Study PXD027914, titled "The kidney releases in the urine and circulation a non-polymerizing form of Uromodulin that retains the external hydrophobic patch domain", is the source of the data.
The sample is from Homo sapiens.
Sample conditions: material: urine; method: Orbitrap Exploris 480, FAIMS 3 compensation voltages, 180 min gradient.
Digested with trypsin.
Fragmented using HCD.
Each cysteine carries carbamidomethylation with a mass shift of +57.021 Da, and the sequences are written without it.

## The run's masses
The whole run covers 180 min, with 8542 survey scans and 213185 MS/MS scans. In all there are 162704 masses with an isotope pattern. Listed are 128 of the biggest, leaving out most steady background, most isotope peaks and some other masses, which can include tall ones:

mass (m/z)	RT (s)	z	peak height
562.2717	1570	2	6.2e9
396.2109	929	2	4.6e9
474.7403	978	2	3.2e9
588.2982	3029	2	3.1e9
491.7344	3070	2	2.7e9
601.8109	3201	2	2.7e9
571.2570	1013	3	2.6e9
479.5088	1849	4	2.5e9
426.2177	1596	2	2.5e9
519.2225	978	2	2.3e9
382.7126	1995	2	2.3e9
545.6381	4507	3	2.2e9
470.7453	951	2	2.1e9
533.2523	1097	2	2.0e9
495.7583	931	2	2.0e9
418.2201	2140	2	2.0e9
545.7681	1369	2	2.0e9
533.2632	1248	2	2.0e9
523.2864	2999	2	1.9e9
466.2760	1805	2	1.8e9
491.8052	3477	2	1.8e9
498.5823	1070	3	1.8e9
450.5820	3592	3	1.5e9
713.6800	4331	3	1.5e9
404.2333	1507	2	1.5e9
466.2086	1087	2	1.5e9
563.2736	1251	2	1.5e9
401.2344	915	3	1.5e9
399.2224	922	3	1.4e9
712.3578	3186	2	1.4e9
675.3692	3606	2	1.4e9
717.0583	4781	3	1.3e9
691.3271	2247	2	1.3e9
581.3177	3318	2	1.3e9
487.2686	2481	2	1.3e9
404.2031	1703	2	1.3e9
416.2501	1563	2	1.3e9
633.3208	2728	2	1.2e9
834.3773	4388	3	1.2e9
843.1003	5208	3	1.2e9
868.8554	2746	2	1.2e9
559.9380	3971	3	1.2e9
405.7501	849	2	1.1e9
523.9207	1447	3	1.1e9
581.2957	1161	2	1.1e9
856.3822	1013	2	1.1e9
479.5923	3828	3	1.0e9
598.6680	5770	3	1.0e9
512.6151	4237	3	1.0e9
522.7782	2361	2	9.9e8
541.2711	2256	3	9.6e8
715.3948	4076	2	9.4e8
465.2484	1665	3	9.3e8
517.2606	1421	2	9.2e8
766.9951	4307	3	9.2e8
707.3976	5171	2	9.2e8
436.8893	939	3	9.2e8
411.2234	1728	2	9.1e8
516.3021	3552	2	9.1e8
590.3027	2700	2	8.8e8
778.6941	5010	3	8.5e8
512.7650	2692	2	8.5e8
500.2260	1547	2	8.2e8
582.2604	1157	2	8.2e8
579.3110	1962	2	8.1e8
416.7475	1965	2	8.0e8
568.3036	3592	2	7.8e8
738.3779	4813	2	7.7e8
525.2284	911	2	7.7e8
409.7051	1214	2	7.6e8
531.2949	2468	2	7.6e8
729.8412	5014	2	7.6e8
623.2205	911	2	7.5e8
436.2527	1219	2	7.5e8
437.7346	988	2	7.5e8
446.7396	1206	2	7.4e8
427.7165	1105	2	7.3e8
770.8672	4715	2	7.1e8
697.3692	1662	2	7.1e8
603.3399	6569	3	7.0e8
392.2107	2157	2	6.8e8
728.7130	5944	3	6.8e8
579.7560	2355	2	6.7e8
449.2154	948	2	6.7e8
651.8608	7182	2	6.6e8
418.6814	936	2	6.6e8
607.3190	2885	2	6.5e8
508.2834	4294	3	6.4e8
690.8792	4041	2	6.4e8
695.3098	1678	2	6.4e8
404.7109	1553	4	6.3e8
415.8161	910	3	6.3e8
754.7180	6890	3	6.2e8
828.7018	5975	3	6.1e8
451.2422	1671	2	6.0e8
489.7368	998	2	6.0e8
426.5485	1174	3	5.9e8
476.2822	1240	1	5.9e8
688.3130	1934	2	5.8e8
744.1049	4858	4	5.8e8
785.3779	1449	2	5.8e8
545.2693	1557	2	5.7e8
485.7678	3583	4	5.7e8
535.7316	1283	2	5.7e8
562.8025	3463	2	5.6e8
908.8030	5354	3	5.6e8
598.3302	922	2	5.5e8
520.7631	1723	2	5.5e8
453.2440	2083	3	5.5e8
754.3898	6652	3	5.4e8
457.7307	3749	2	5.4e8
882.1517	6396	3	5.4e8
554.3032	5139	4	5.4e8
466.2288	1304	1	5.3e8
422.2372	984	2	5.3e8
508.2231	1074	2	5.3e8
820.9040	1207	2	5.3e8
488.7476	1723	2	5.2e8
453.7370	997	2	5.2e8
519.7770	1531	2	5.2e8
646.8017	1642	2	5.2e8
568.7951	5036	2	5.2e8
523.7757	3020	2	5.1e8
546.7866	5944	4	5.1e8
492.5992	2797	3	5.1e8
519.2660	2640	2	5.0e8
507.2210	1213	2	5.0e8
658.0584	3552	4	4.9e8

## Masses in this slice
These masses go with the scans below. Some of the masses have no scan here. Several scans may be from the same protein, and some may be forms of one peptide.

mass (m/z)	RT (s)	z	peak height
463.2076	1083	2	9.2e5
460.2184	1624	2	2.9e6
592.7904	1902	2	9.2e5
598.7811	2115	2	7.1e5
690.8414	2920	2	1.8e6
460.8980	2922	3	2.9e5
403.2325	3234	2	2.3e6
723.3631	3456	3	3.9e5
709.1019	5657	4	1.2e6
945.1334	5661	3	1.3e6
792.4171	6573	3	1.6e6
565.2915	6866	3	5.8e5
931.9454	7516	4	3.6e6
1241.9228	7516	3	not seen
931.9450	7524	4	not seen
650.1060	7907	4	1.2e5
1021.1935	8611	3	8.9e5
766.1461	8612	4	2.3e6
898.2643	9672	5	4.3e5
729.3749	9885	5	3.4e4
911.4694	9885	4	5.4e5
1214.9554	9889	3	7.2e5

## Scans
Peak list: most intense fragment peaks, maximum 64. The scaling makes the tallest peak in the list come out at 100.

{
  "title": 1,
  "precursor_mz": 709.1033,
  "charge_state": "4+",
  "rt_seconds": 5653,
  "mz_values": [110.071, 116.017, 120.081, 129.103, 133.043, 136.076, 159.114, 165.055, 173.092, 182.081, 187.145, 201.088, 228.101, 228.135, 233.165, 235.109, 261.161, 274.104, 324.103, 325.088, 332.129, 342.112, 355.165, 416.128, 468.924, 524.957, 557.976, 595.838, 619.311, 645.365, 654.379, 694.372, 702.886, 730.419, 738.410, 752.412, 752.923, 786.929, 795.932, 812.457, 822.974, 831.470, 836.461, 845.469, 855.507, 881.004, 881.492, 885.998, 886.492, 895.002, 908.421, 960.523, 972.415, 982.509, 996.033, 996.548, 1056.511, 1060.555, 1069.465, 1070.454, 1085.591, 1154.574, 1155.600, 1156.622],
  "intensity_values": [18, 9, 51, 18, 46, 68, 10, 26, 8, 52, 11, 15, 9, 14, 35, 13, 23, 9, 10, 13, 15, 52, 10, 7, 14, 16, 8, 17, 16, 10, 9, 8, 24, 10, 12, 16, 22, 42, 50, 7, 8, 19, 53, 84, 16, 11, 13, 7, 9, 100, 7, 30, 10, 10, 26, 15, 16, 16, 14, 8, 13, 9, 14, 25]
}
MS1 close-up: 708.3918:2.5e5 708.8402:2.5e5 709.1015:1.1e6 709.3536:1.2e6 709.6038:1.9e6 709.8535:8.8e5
Peak labels: y1 = 182.081, y2 = 342.112, b8 = 855.507, b11++ = 595.838, b12++ = 645.365, b13++ = 702.886, b13+++ = 468.924, b14++ = 752.412, b15++ = 795.932, b16++ = 845.469, b17++ = 895.002, b18++ = 960.523, b19++ = 996.033, b20++ = 1060.555, y2-H2O = 324.103, b13-NH3++ = 694.372, b15-H2O++ = 786.929, b16-H2O++ = 836.461, b17-H2O++ = 885.998, b17-NH3++ = 886.492, a2 = 187.145, int. AE-CO = 173.092, int. AE = 201.088, int. DGT = 274.104, int. MAE = 332.129, imm(H) = 110.071, imm(C(cam)) = 133.043, imm(Y) = 136.076
Best hit: TIDRLAGKPTHVN(+0.98)VSVVMAEVDGTCY
Posterior probability: 0.98

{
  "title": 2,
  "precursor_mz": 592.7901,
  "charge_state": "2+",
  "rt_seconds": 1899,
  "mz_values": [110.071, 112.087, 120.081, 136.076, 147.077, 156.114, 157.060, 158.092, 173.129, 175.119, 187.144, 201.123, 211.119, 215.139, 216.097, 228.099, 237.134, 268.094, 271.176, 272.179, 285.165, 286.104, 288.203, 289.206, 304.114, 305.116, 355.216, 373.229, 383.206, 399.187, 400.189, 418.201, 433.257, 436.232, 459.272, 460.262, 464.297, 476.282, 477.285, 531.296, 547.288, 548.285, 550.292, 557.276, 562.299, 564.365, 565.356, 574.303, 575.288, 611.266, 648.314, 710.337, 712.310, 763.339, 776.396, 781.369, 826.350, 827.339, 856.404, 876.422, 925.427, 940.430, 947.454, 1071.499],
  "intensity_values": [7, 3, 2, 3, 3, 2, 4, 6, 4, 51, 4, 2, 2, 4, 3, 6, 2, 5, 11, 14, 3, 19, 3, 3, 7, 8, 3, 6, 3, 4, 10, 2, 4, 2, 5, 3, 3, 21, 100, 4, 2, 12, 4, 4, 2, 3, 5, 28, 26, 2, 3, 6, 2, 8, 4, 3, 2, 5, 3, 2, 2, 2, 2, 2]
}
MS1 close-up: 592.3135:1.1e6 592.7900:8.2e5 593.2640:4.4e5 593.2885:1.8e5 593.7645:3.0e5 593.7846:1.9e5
Peak labels: y2 = 147.077, y4 = 383.206, y8 = 856.404, y10 = 1071.499, b2 = 201.123, a2 = 173.129, imm(H) = 110.071
Best hit: ISQACELHVAG
Posterior probability: 0.60

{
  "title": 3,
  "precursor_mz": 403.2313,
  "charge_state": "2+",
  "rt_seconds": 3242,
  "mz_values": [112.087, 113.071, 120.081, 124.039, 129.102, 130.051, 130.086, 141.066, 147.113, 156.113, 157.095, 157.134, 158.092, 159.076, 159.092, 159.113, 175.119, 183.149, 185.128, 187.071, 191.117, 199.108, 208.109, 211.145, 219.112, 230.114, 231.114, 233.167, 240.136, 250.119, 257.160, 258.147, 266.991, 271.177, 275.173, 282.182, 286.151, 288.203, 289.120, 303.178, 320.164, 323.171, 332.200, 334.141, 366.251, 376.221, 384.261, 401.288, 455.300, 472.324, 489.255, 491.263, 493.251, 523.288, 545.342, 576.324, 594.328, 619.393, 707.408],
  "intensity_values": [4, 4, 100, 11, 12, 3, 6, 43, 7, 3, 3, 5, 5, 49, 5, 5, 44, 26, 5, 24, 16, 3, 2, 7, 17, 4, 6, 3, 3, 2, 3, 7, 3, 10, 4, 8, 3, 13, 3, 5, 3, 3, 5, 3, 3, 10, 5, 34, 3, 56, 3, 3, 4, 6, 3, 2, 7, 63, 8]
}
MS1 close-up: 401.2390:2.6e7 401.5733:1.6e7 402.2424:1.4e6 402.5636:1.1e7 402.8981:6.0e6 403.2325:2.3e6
Peak labels: y1 = 175.119, y2 = 288.203, y3 = 401.288, y4 = 472.324, y5 = 619.393, b2 = 187.071, b3 = 334.141, y1-NH3 = 158.092, y2-NH3 = 271.177, y3-NH3 = 384.261, y4-NH3 = 455.300, a2 = 159.076, int. AL-CO = 157.134, int. AL = 185.128, int. FA-CO = 191.117, int. FA = 219.112, int. FAL = 332.200, imm(R-NH3) = 112.087, imm(F) = 120.081
Best hit: GEFALLR
Posterior probability: 0.99

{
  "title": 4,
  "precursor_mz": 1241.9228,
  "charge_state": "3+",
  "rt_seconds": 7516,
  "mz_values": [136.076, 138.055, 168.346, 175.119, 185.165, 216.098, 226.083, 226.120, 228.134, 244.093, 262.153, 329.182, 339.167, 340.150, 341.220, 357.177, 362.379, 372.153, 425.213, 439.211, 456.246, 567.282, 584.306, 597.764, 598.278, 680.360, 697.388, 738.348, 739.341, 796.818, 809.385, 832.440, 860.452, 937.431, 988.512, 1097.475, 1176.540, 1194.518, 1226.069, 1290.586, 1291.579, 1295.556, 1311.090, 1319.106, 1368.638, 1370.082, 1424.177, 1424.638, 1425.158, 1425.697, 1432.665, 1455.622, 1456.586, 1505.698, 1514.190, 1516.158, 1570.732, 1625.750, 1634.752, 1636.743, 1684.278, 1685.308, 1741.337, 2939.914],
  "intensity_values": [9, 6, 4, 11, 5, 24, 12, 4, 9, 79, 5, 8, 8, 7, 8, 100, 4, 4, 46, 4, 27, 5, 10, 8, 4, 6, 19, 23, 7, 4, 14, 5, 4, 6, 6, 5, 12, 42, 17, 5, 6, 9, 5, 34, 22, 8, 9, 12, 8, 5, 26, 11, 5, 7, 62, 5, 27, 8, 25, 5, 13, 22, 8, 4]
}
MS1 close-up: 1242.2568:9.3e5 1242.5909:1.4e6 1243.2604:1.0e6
Peak labels: y1 = 175.119, y2 = 262.153, y3 = 425.213, y6 = 738.348, y7 = 809.385, y8 = 937.431, y9 = 1097.475, y10 = 1194.518, y10++ = 597.764, y11 = 1295.556, y12 = 1455.622, y19++ = 1176.540, y20++ = 1226.069, y21++ = 1290.586, y22++ = 1319.106, y23++ = 1368.638, y24++ = 1432.665, y25++ = 1514.190, y26++ = 1570.732, y27++ = 1634.752, y28++ = 1684.278, b2 = 244.093, b3 = 357.177, b4 = 456.246, b5 = 584.306, b6 = 697.388, b7 = 860.452, b8 = 988.512, y25-NH3++ = 1505.698, y27-H2O++ = 1625.750, b2-H2O = 226.083, b3-H2O = 339.167, b3-NH3 = 340.150, b4-NH3 = 439.211, b5-NH3 = 567.282, b6-NH3 = 680.360, a2 = 216.098, a3 = 329.182, int. VQ = 228.134, int. LVQ = 341.220, imm(Y) = 136.076
Best hit: NELVQLYQVGEVRPFYYGLCTPCQAPTN(+0.98)YSR
Posterior probability: 0.98

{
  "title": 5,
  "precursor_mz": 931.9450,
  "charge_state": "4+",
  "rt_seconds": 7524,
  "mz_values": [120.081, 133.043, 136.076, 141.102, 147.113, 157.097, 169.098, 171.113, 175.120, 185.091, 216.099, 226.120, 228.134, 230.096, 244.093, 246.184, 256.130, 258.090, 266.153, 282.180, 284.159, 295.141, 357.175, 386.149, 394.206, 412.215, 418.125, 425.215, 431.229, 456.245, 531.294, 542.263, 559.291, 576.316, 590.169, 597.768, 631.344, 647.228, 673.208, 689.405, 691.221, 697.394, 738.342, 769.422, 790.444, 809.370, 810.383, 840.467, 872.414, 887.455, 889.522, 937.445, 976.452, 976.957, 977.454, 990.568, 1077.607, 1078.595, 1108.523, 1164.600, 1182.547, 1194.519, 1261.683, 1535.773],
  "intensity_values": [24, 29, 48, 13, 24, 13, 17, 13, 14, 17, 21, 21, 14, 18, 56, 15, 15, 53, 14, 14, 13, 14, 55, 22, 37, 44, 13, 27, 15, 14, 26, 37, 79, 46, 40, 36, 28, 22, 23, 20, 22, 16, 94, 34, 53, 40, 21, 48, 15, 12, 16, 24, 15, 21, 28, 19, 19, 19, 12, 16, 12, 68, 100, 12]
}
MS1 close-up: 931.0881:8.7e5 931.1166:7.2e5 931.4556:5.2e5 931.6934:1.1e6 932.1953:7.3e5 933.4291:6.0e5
Peak labels: y1 = 175.120, y3 = 425.215, y6 = 738.342, y7 = 809.370, y8 = 937.445, y10 = 1194.519, y10++ = 597.768, b2 = 244.093, b3 = 357.175, b4 = 456.245, b6 = 697.394, a2 = 216.099, int. PCQ = 386.149, imm(F) = 120.081, imm(C(cam)) = 133.043, imm(Y) = 136.076
Best hit: NELVQLYQVGEVRPFYYGLCTPCQAPTN(+0.98)YSR picked at isotope +1
Posterior probability: 0.90

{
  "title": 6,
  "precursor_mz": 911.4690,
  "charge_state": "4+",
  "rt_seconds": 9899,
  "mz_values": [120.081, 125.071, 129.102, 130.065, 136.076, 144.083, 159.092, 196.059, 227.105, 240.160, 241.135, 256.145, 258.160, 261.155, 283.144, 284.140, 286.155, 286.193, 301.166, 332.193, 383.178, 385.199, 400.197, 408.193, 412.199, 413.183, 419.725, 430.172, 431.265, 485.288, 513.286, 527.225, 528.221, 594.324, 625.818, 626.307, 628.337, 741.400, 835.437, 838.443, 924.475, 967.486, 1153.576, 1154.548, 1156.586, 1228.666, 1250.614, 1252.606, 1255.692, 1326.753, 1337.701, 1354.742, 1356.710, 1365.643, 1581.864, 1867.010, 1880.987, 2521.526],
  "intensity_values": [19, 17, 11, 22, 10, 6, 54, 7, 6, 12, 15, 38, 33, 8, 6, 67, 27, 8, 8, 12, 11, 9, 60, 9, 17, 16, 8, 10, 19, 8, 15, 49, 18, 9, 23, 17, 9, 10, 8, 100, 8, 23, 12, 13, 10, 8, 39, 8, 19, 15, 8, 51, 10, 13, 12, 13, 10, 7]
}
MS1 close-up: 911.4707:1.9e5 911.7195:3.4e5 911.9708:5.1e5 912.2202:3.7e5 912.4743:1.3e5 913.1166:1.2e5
Peak labels: y3 = 261.155, y4 = 332.193, y5 = 431.265, y6 = 594.324, y7 = 741.400, y8 = 838.443, y8++ = 419.725, y9 = 967.486, y10 = 1153.576, y11 = 1250.614, y11++ = 625.818, y12 = 1365.643, b2 = 286.155, b3 = 400.197, b4 = 513.286, b11 = 1337.701, b16 = 1867.010, y1-H2O = 129.102, a2 = 258.160, a4 = 485.288, int. PE = 227.105, int. PW-CO = 256.145, int. PW = 284.140, int. PFY = 408.193, int. PWQ = 412.199, int. PWE = 413.183, int. WQD = 430.172, int. PWQD = 527.225, imm(F) = 120.081, imm(Y) = 136.076, imm(W) = 159.092
Best hit: WVNLPEESLLRPAYVVPWQDPWEPFYVAGGK
Posterior probability: 0.99

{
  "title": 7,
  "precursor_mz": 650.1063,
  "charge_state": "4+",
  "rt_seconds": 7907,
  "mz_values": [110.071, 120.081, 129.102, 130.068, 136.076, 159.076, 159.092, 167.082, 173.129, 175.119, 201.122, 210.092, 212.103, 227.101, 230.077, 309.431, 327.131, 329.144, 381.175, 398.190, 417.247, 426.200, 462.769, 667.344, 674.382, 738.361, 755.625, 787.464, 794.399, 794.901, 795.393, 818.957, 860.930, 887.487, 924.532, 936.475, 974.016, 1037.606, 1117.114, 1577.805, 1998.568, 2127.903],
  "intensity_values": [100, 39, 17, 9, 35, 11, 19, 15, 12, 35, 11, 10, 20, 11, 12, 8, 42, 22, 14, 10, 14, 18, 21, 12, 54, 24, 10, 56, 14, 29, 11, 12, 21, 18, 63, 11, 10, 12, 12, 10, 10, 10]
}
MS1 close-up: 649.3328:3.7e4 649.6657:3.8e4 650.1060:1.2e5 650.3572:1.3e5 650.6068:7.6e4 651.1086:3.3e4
Peak labels: y1 = 175.119, y3 = 417.247, y6 = 674.382, y7 = 787.464, y8 = 924.532, y8++ = 462.769, y9 = 1037.606, y15++ = 818.957, y16++ = 887.487, b2 = 212.103, b3 = 327.131, b4 = 426.200, b13++ = 667.344, int. AS = 159.076, int. LS-CO = 173.129, int. LS = 201.122, int. ND = 230.077, int. NDV = 329.144, imm(H) = 110.071
Best hit: PNDVILATHASVDNLLHLSGLLER
Posterior probability: 0.99

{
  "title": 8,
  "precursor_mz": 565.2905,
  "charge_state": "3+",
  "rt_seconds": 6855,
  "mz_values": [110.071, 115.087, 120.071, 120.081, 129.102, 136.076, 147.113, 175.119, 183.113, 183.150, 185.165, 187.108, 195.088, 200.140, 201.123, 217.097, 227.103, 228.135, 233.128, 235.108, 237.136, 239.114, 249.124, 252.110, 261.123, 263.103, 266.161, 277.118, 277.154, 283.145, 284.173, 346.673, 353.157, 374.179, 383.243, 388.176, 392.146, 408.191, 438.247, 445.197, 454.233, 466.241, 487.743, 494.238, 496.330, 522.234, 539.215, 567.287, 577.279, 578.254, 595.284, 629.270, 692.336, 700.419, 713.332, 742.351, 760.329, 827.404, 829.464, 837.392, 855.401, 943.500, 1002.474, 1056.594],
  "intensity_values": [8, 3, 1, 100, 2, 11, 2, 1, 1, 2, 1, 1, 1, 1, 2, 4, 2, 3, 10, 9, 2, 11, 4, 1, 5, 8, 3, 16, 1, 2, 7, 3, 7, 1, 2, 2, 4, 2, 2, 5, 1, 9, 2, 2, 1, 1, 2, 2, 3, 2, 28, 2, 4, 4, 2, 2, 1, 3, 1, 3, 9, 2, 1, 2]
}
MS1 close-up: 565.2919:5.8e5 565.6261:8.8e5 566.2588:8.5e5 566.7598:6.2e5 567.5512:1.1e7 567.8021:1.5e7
Peak labels: y1 = 147.113, y2 = 284.173, y3 = 383.243, y4 = 496.330, y6 = 700.419, y7 = 829.464, y8 = 943.500, y9 = 1056.594, b2 = 263.103, b4 = 539.215, y1-H2O = 129.102, y2-H2O = 266.161, a2 = 235.108, int. LN-CO = 200.140, int. LN = 228.135, int. VH = 237.136, int. FE-CO = 249.124, int. FE = 277.118, int. DFE = 392.146, imm(H) = 110.071, imm(F) = 120.081
Best hit: FDFEVLNEGFLVHK
Posterior probability: 0.99

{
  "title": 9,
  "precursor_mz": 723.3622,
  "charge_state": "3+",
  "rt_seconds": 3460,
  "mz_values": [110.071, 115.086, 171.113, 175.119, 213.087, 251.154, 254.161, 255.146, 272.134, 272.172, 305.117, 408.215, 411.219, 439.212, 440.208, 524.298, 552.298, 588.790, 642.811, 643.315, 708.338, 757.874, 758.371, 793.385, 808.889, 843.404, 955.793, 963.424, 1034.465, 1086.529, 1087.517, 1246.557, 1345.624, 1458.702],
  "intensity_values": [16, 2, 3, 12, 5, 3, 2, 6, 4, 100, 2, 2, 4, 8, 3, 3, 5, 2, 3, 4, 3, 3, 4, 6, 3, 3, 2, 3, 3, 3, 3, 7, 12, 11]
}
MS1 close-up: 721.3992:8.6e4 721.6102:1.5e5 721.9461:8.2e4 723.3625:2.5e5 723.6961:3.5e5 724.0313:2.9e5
Peak labels: y1 = 175.119, y2 = 272.172, y14++ = 808.889, b2 = 171.113, b4 = 439.212, b5 = 552.298, b13++ = 757.874, b14++ = 793.385, y2-H2O = 254.161, y2-NH3 = 255.146, a4 = 411.219, a5 = 524.298, int. PD = 213.087, imm(H) = 110.071, b13++ 13C = 758.371
Best hit: VAMHLVCPSRYEAAVPDPR
Posterior probability: 0.90

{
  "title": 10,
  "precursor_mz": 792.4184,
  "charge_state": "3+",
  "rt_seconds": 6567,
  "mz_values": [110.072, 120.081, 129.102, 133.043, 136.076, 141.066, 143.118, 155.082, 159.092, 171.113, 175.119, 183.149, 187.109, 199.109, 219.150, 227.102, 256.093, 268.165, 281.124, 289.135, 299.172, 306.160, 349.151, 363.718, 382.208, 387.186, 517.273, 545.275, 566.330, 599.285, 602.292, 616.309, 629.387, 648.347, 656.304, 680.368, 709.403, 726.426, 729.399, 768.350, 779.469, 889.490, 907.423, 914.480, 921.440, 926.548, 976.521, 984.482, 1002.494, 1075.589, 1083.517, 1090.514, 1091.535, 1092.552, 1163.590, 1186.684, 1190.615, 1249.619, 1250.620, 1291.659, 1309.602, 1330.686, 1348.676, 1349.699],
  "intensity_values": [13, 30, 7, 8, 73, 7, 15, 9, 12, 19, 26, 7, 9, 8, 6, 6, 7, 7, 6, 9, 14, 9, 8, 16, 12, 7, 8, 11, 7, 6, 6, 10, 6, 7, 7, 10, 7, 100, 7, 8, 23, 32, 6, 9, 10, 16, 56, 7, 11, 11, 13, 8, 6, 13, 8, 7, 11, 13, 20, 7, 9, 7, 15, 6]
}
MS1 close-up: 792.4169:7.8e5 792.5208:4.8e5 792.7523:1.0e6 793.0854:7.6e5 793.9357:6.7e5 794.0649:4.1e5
Peak labels: y1 = 175.119, y6 = 726.426, y6++ = 363.718, y7 = 889.490, y8 = 976.521, y9 = 1075.589, y10 = 1190.615, y11 = 1291.659, y12 = 1348.676, b2 = 171.113, b3 = 299.172, b6 = 566.330, b7 = 680.368, b9 = 914.480, y6-NH3 = 709.403, y12-H2O = 1330.686, a2 = 143.118, int. PG = 155.082, int. VS = 187.109, int. PGI = 268.165, int. NYA = 349.151, int. PGIN = 382.208, int. LGTN(+0.98) = 387.186, int. PGINY = 545.275, int. PGINYA = 616.309, imm(Y) = 136.076
Best hit: VAQPGINYALGTN(+0.98)VSYPNNLLR
Posterior probability: 0.99

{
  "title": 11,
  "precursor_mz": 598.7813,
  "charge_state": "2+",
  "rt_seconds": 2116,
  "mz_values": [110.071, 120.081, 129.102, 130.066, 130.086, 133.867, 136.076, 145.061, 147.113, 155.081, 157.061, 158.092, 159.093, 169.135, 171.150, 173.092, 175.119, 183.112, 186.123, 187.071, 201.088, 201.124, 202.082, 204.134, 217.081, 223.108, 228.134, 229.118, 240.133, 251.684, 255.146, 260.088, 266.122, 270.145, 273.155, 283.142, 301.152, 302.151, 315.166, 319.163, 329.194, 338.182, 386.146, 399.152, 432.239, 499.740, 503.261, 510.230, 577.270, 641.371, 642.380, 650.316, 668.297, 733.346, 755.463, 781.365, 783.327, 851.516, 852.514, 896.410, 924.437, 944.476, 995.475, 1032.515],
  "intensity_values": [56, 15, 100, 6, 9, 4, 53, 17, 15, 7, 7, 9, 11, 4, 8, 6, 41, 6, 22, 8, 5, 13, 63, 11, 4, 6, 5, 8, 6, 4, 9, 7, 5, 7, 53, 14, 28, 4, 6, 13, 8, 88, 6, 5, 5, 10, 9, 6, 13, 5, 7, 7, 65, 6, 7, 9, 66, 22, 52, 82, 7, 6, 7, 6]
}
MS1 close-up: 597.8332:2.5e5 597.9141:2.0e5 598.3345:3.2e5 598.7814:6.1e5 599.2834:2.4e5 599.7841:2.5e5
Peak labels: y1 = 175.119, y2 = 338.182, y4 = 510.230, y6 = 668.297, y7 = 783.327, y8 = 896.410, y9 = 995.475, b2 = 145.061, b3 = 202.082, b4 = 301.152, y1-NH3 = 158.092, b4-H2O = 283.142, a4 = 273.155, int. DA = 187.071, int. LD-CO = 201.124, int. LD = 229.118, int. SGD = 260.088, imm(Y) = 136.076
Best hit: SGGVLDASGDYR
Posterior probability: 0.99

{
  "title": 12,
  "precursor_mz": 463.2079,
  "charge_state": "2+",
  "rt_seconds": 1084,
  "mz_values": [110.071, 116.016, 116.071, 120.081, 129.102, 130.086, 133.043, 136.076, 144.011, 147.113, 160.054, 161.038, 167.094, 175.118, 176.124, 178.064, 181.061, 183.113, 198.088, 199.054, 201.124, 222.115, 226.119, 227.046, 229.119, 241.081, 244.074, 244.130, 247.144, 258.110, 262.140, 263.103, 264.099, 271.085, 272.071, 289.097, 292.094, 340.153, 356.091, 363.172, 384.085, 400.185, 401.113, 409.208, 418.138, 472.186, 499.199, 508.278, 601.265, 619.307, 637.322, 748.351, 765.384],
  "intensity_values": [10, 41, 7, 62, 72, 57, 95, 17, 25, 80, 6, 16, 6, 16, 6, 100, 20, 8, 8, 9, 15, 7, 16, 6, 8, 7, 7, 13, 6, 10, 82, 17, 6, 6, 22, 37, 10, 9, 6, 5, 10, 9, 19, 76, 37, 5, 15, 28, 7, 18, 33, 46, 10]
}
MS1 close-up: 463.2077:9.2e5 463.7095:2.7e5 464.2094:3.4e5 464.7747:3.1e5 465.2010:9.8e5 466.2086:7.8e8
Peak labels: y1 = 147.113, y2 = 262.140, y3 = 409.208, y4 = 508.278, y5 = 637.322, y6 = 765.384, b2 = 289.097, b3 = 418.138, y1-H2O = 129.102, y1-NH3 = 130.086, y2-H2O = 244.130, y5-H2O = 619.307, y6-NH3 = 748.351, b2-H2O = 271.085, b2-NH3 = 272.071, b3-NH3 = 401.113, b4-H2O = 499.199, a1 = 133.043, int. EV-CO = 201.124, int. EV = 229.119, int. VF = 247.144, int. QE = 258.110, int. FD = 263.103, imm(F) = 120.081
Best hit: CQEVFDK
Posterior probability: 0.99

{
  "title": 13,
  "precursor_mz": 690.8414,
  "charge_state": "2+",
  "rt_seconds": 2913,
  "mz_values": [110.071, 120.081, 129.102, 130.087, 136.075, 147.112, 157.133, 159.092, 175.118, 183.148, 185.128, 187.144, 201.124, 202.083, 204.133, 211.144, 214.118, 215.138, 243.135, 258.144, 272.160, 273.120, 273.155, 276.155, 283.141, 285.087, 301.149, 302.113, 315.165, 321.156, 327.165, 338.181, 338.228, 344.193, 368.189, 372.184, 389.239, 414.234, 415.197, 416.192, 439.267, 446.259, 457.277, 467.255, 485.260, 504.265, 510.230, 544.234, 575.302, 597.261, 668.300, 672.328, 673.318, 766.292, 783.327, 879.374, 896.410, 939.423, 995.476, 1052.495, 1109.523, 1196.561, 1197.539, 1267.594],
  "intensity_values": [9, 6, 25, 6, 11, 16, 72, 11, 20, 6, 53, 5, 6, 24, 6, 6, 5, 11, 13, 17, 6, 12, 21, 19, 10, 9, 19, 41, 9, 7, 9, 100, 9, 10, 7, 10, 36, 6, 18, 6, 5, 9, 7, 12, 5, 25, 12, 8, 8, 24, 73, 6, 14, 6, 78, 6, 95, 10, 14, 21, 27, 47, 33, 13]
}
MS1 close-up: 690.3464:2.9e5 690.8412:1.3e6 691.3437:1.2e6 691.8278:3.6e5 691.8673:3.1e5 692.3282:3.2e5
Relative to scan 11, this peptide measures about 184.12 Da heavier. Recurring here: scan 11's y1, y2, y4, y6, y7, y8 and y9.
Peak labels: y1 = 175.118, y2 = 338.181, y4 = 510.230, y5 = 597.261, y6 = 668.300, y7 = 783.327, y8 = 896.410, y9 = 995.476, y10 = 1052.495, y11 = 1109.523, y12 = 1196.561, y13 = 1267.594, b2 = 185.128, b3 = 272.160, y2-NH3 = 321.156, y7-NH3 = 766.292, y8-NH3 = 879.374, b5-H2O = 368.189, b6-H2O = 467.255, a2 = 157.133, int. SGG = 202.083, int. GGV = 214.118, int. ASGG = 273.120, int. SGGV = 301.149, imm(Y) = 136.075
Best hit: LASGGVLDASGDYR
Posterior probability: 0.99

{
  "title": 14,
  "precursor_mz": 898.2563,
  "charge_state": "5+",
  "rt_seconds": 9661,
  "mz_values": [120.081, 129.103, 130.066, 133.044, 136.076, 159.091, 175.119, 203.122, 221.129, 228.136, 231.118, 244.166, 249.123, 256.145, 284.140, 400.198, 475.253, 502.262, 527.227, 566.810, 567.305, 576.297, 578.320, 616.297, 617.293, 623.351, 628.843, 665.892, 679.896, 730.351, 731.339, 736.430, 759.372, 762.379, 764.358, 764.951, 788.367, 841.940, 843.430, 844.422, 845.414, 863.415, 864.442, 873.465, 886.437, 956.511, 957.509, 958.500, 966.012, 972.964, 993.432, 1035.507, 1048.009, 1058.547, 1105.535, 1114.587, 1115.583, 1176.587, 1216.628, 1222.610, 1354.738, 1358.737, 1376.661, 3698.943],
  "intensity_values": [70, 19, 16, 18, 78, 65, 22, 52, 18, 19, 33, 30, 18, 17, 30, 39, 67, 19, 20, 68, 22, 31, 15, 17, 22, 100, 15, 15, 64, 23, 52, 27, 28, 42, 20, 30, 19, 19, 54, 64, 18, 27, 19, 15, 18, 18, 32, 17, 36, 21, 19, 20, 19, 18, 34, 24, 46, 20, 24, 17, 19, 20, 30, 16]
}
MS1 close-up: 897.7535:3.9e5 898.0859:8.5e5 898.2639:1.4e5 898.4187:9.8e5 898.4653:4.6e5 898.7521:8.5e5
Compared with scan 6, this peptide measures about 844.40 Da heavier. The peaks in common include that scan's b3. Moved by the same mass, divided by the ion's charge: that scan's y4 to 1176.587 (y11 here), y8++ to 841.940 (y15++ here), y11++ to 1048.009 (y18++ here).
Peak labels: y1 = 175.119, y6 = 764.358, y7 = 863.415, y11 = 1176.587, y15++ = 841.940, y18++ = 1048.009, y19++ = 1105.535, b3 = 400.198, y7-H2O = 845.414, int. VAG = 228.136, int. PWQD = 527.227, imm(F) = 120.081, imm(Y) = 136.076, imm(W) = 159.091
Best hit: WVNLPEESLLRPAYVVPWQDPWEPFYVAGGKVPTFDER
Posterior probability: 0.60

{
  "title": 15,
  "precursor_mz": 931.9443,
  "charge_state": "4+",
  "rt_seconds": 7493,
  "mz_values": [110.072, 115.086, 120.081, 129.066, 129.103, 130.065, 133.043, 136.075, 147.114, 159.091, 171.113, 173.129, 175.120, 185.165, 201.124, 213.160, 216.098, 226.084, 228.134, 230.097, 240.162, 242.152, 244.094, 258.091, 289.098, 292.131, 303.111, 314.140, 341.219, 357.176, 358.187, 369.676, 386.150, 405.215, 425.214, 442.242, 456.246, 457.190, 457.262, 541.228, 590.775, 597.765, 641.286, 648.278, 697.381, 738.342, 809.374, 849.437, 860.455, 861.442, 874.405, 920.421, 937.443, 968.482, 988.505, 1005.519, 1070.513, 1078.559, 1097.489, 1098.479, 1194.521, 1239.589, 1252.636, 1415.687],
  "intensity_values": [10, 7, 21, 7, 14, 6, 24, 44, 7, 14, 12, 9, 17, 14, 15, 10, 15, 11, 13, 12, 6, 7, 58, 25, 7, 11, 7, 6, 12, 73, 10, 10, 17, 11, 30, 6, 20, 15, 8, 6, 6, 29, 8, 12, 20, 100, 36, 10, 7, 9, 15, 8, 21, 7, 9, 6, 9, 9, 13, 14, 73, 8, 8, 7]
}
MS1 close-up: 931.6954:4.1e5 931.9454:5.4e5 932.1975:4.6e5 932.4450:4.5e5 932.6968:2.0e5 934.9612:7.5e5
Peak labels: y1 = 175.120, y3 = 425.214, y5 = 641.286, y6 = 738.342, y6++ = 369.676, y7 = 809.374, y8 = 937.443, y9 = 1097.489, y10 = 1194.521, y10++ = 597.765, y11++ = 648.278, y18++ = 1098.479, b2 = 244.094, b3 = 357.176, b4 = 456.246, b6 = 697.381, b7 = 860.455, b8 = 988.505, b18++ = 1078.559, y8-NH3 = 920.421, b2-H2O = 226.084, a2 = 216.098, int. GL = 171.113, int. LV-CO = 185.165, int. LV = 213.160, int. VQ = 228.134, int. PC-CO = 230.097, int. QL = 242.152, int. PC = 258.091, int. CQ = 289.098, int. YQ = 292.131, int. LVQ = 341.219, int. PCQ = 386.150, int. QLY = 405.215, int. GEVR = 442.242, int. PCQA = 457.190, imm(F) = 120.081, imm(C(cam)) = 133.043, imm(Y) = 136.075
Best hit: NELVQLYQVGEVRPFYYGLCTPCQAPTN(+0.98)YSR picked at isotope +1
Posterior probability: 0.90

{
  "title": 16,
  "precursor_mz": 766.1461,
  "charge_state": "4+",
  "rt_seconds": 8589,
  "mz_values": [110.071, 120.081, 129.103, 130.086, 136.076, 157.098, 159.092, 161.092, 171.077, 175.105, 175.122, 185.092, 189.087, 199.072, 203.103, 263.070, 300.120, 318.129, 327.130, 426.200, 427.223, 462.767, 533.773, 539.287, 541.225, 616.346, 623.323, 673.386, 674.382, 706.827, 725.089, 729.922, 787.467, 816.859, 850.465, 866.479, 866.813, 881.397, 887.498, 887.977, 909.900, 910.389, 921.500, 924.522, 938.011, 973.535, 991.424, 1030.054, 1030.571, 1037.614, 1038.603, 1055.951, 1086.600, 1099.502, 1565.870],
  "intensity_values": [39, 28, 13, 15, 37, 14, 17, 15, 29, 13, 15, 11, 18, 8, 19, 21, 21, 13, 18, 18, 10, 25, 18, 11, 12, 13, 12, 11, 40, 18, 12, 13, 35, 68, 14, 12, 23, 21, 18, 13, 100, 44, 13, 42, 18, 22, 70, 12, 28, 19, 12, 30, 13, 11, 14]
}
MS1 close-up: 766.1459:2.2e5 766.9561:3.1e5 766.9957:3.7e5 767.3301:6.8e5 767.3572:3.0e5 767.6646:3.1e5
Relative to scan 7, the neutral mass is about 464.16 Da heavier. The peaks in common include that scan's y1, y6, y7, y8, y8++, y9 and y16++.
Peak labels: y1 = 175.122, y6 = 674.382, y7 = 787.467, y8 = 924.522, y8++ = 462.767, y9 = 1037.614, y14 = 1565.870, y16++ = 887.498, y17++ = 938.011, y18++ = 973.535, y19++ = 1030.054, y20++ = 1086.600, y24+++ = 866.479, b2 = 203.103, b2-H2O = 185.092, b10-NH3 = 1099.502, a2 = 175.105, int. DPN = 327.130, int. PNDV = 426.200, int. PNDVI = 539.287, imm(H) = 110.071, y24+++ 13C = 866.813
Best hit: TTM(+15.99)DPNDVILATHASVDNLLHLSGLLER
Posterior probability: 0.90

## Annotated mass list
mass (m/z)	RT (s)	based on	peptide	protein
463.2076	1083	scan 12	CQEVFDK	B4GAT1
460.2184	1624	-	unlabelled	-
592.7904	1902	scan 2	ISQACELHVAG (uncertain)	B4GAT1, if the peptide is right
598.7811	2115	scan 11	SGGVLDASGDYR	B4GAT1
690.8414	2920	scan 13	LASGGVLDASGDYR	B4GAT1
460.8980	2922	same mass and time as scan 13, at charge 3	LASGGVLDASGDYR	B4GAT1
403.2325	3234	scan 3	GEFALLR	B4GAT1
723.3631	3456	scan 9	VAMHLVCPSRYEAAVPDPR	B4GAT1
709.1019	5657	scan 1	TIDRLAGKPTHVN(+0.98)VSVVMAEVDGTCY	IGHA1
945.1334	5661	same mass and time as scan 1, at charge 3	TIDRLAGKPTHVN(+0.98)VSVVMAEVDGTCY	IGHA1
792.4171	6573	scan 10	VAQPGINYALGTN(+0.98)VSYPNNLLR	B4GAT1
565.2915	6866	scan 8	FDFEVLNEGFLVHK	B4GAT1
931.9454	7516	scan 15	NELVQLYQVGEVRPFYYGLCTPCQAPTN(+0.98)YSR picked at isotope +1	B4GAT1
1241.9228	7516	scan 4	NELVQLYQVGEVRPFYYGLCTPCQAPTN(+0.98)YSR	B4GAT1
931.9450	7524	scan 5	NELVQLYQVGEVRPFYYGLCTPCQAPTN(+0.98)YSR picked at isotope +1	B4GAT1
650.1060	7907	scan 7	PNDVILATHASVDNLLHLSGLLER	B4GAT1
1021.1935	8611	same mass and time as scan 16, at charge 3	TTM(+15.99)DPNDVILATHASVDNLLHLSGLLER	B4GAT1
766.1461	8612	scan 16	TTM(+15.99)DPNDVILATHASVDNLLHLSGLLER	B4GAT1
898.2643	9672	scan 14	WVNLPEESLLRPAYVVPWQDPWEPFYVAGGKVPTFDER (uncertain)	B4GAT1, if the peptide is right
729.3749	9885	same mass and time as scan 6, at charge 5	WVNLPEESLLRPAYVVPWQDPWEPFYVAGGK	B4GAT1
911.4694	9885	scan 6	WVNLPEESLLRPAYVVPWQDPWEPFYVAGGK	B4GAT1
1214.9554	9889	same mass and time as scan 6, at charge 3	WVNLPEESLLRPAYVVPWQDPWEPFYVAGGK	B4GAT1

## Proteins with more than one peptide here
- Scans 3, 4, 5, 6, 7, 8, 9, 10, 11, 12, 13, 15 and 16: 11 peptides of Beta-1,4-glucuronyltransferase 1 (B4GAT1, O43505). These scans cover residues 67-80, 88-115, 153-171, 174-180, 182-188, 192-213, 273-334 and 361-374 of its 415 residues. Scans 2 and 14 may belong here too.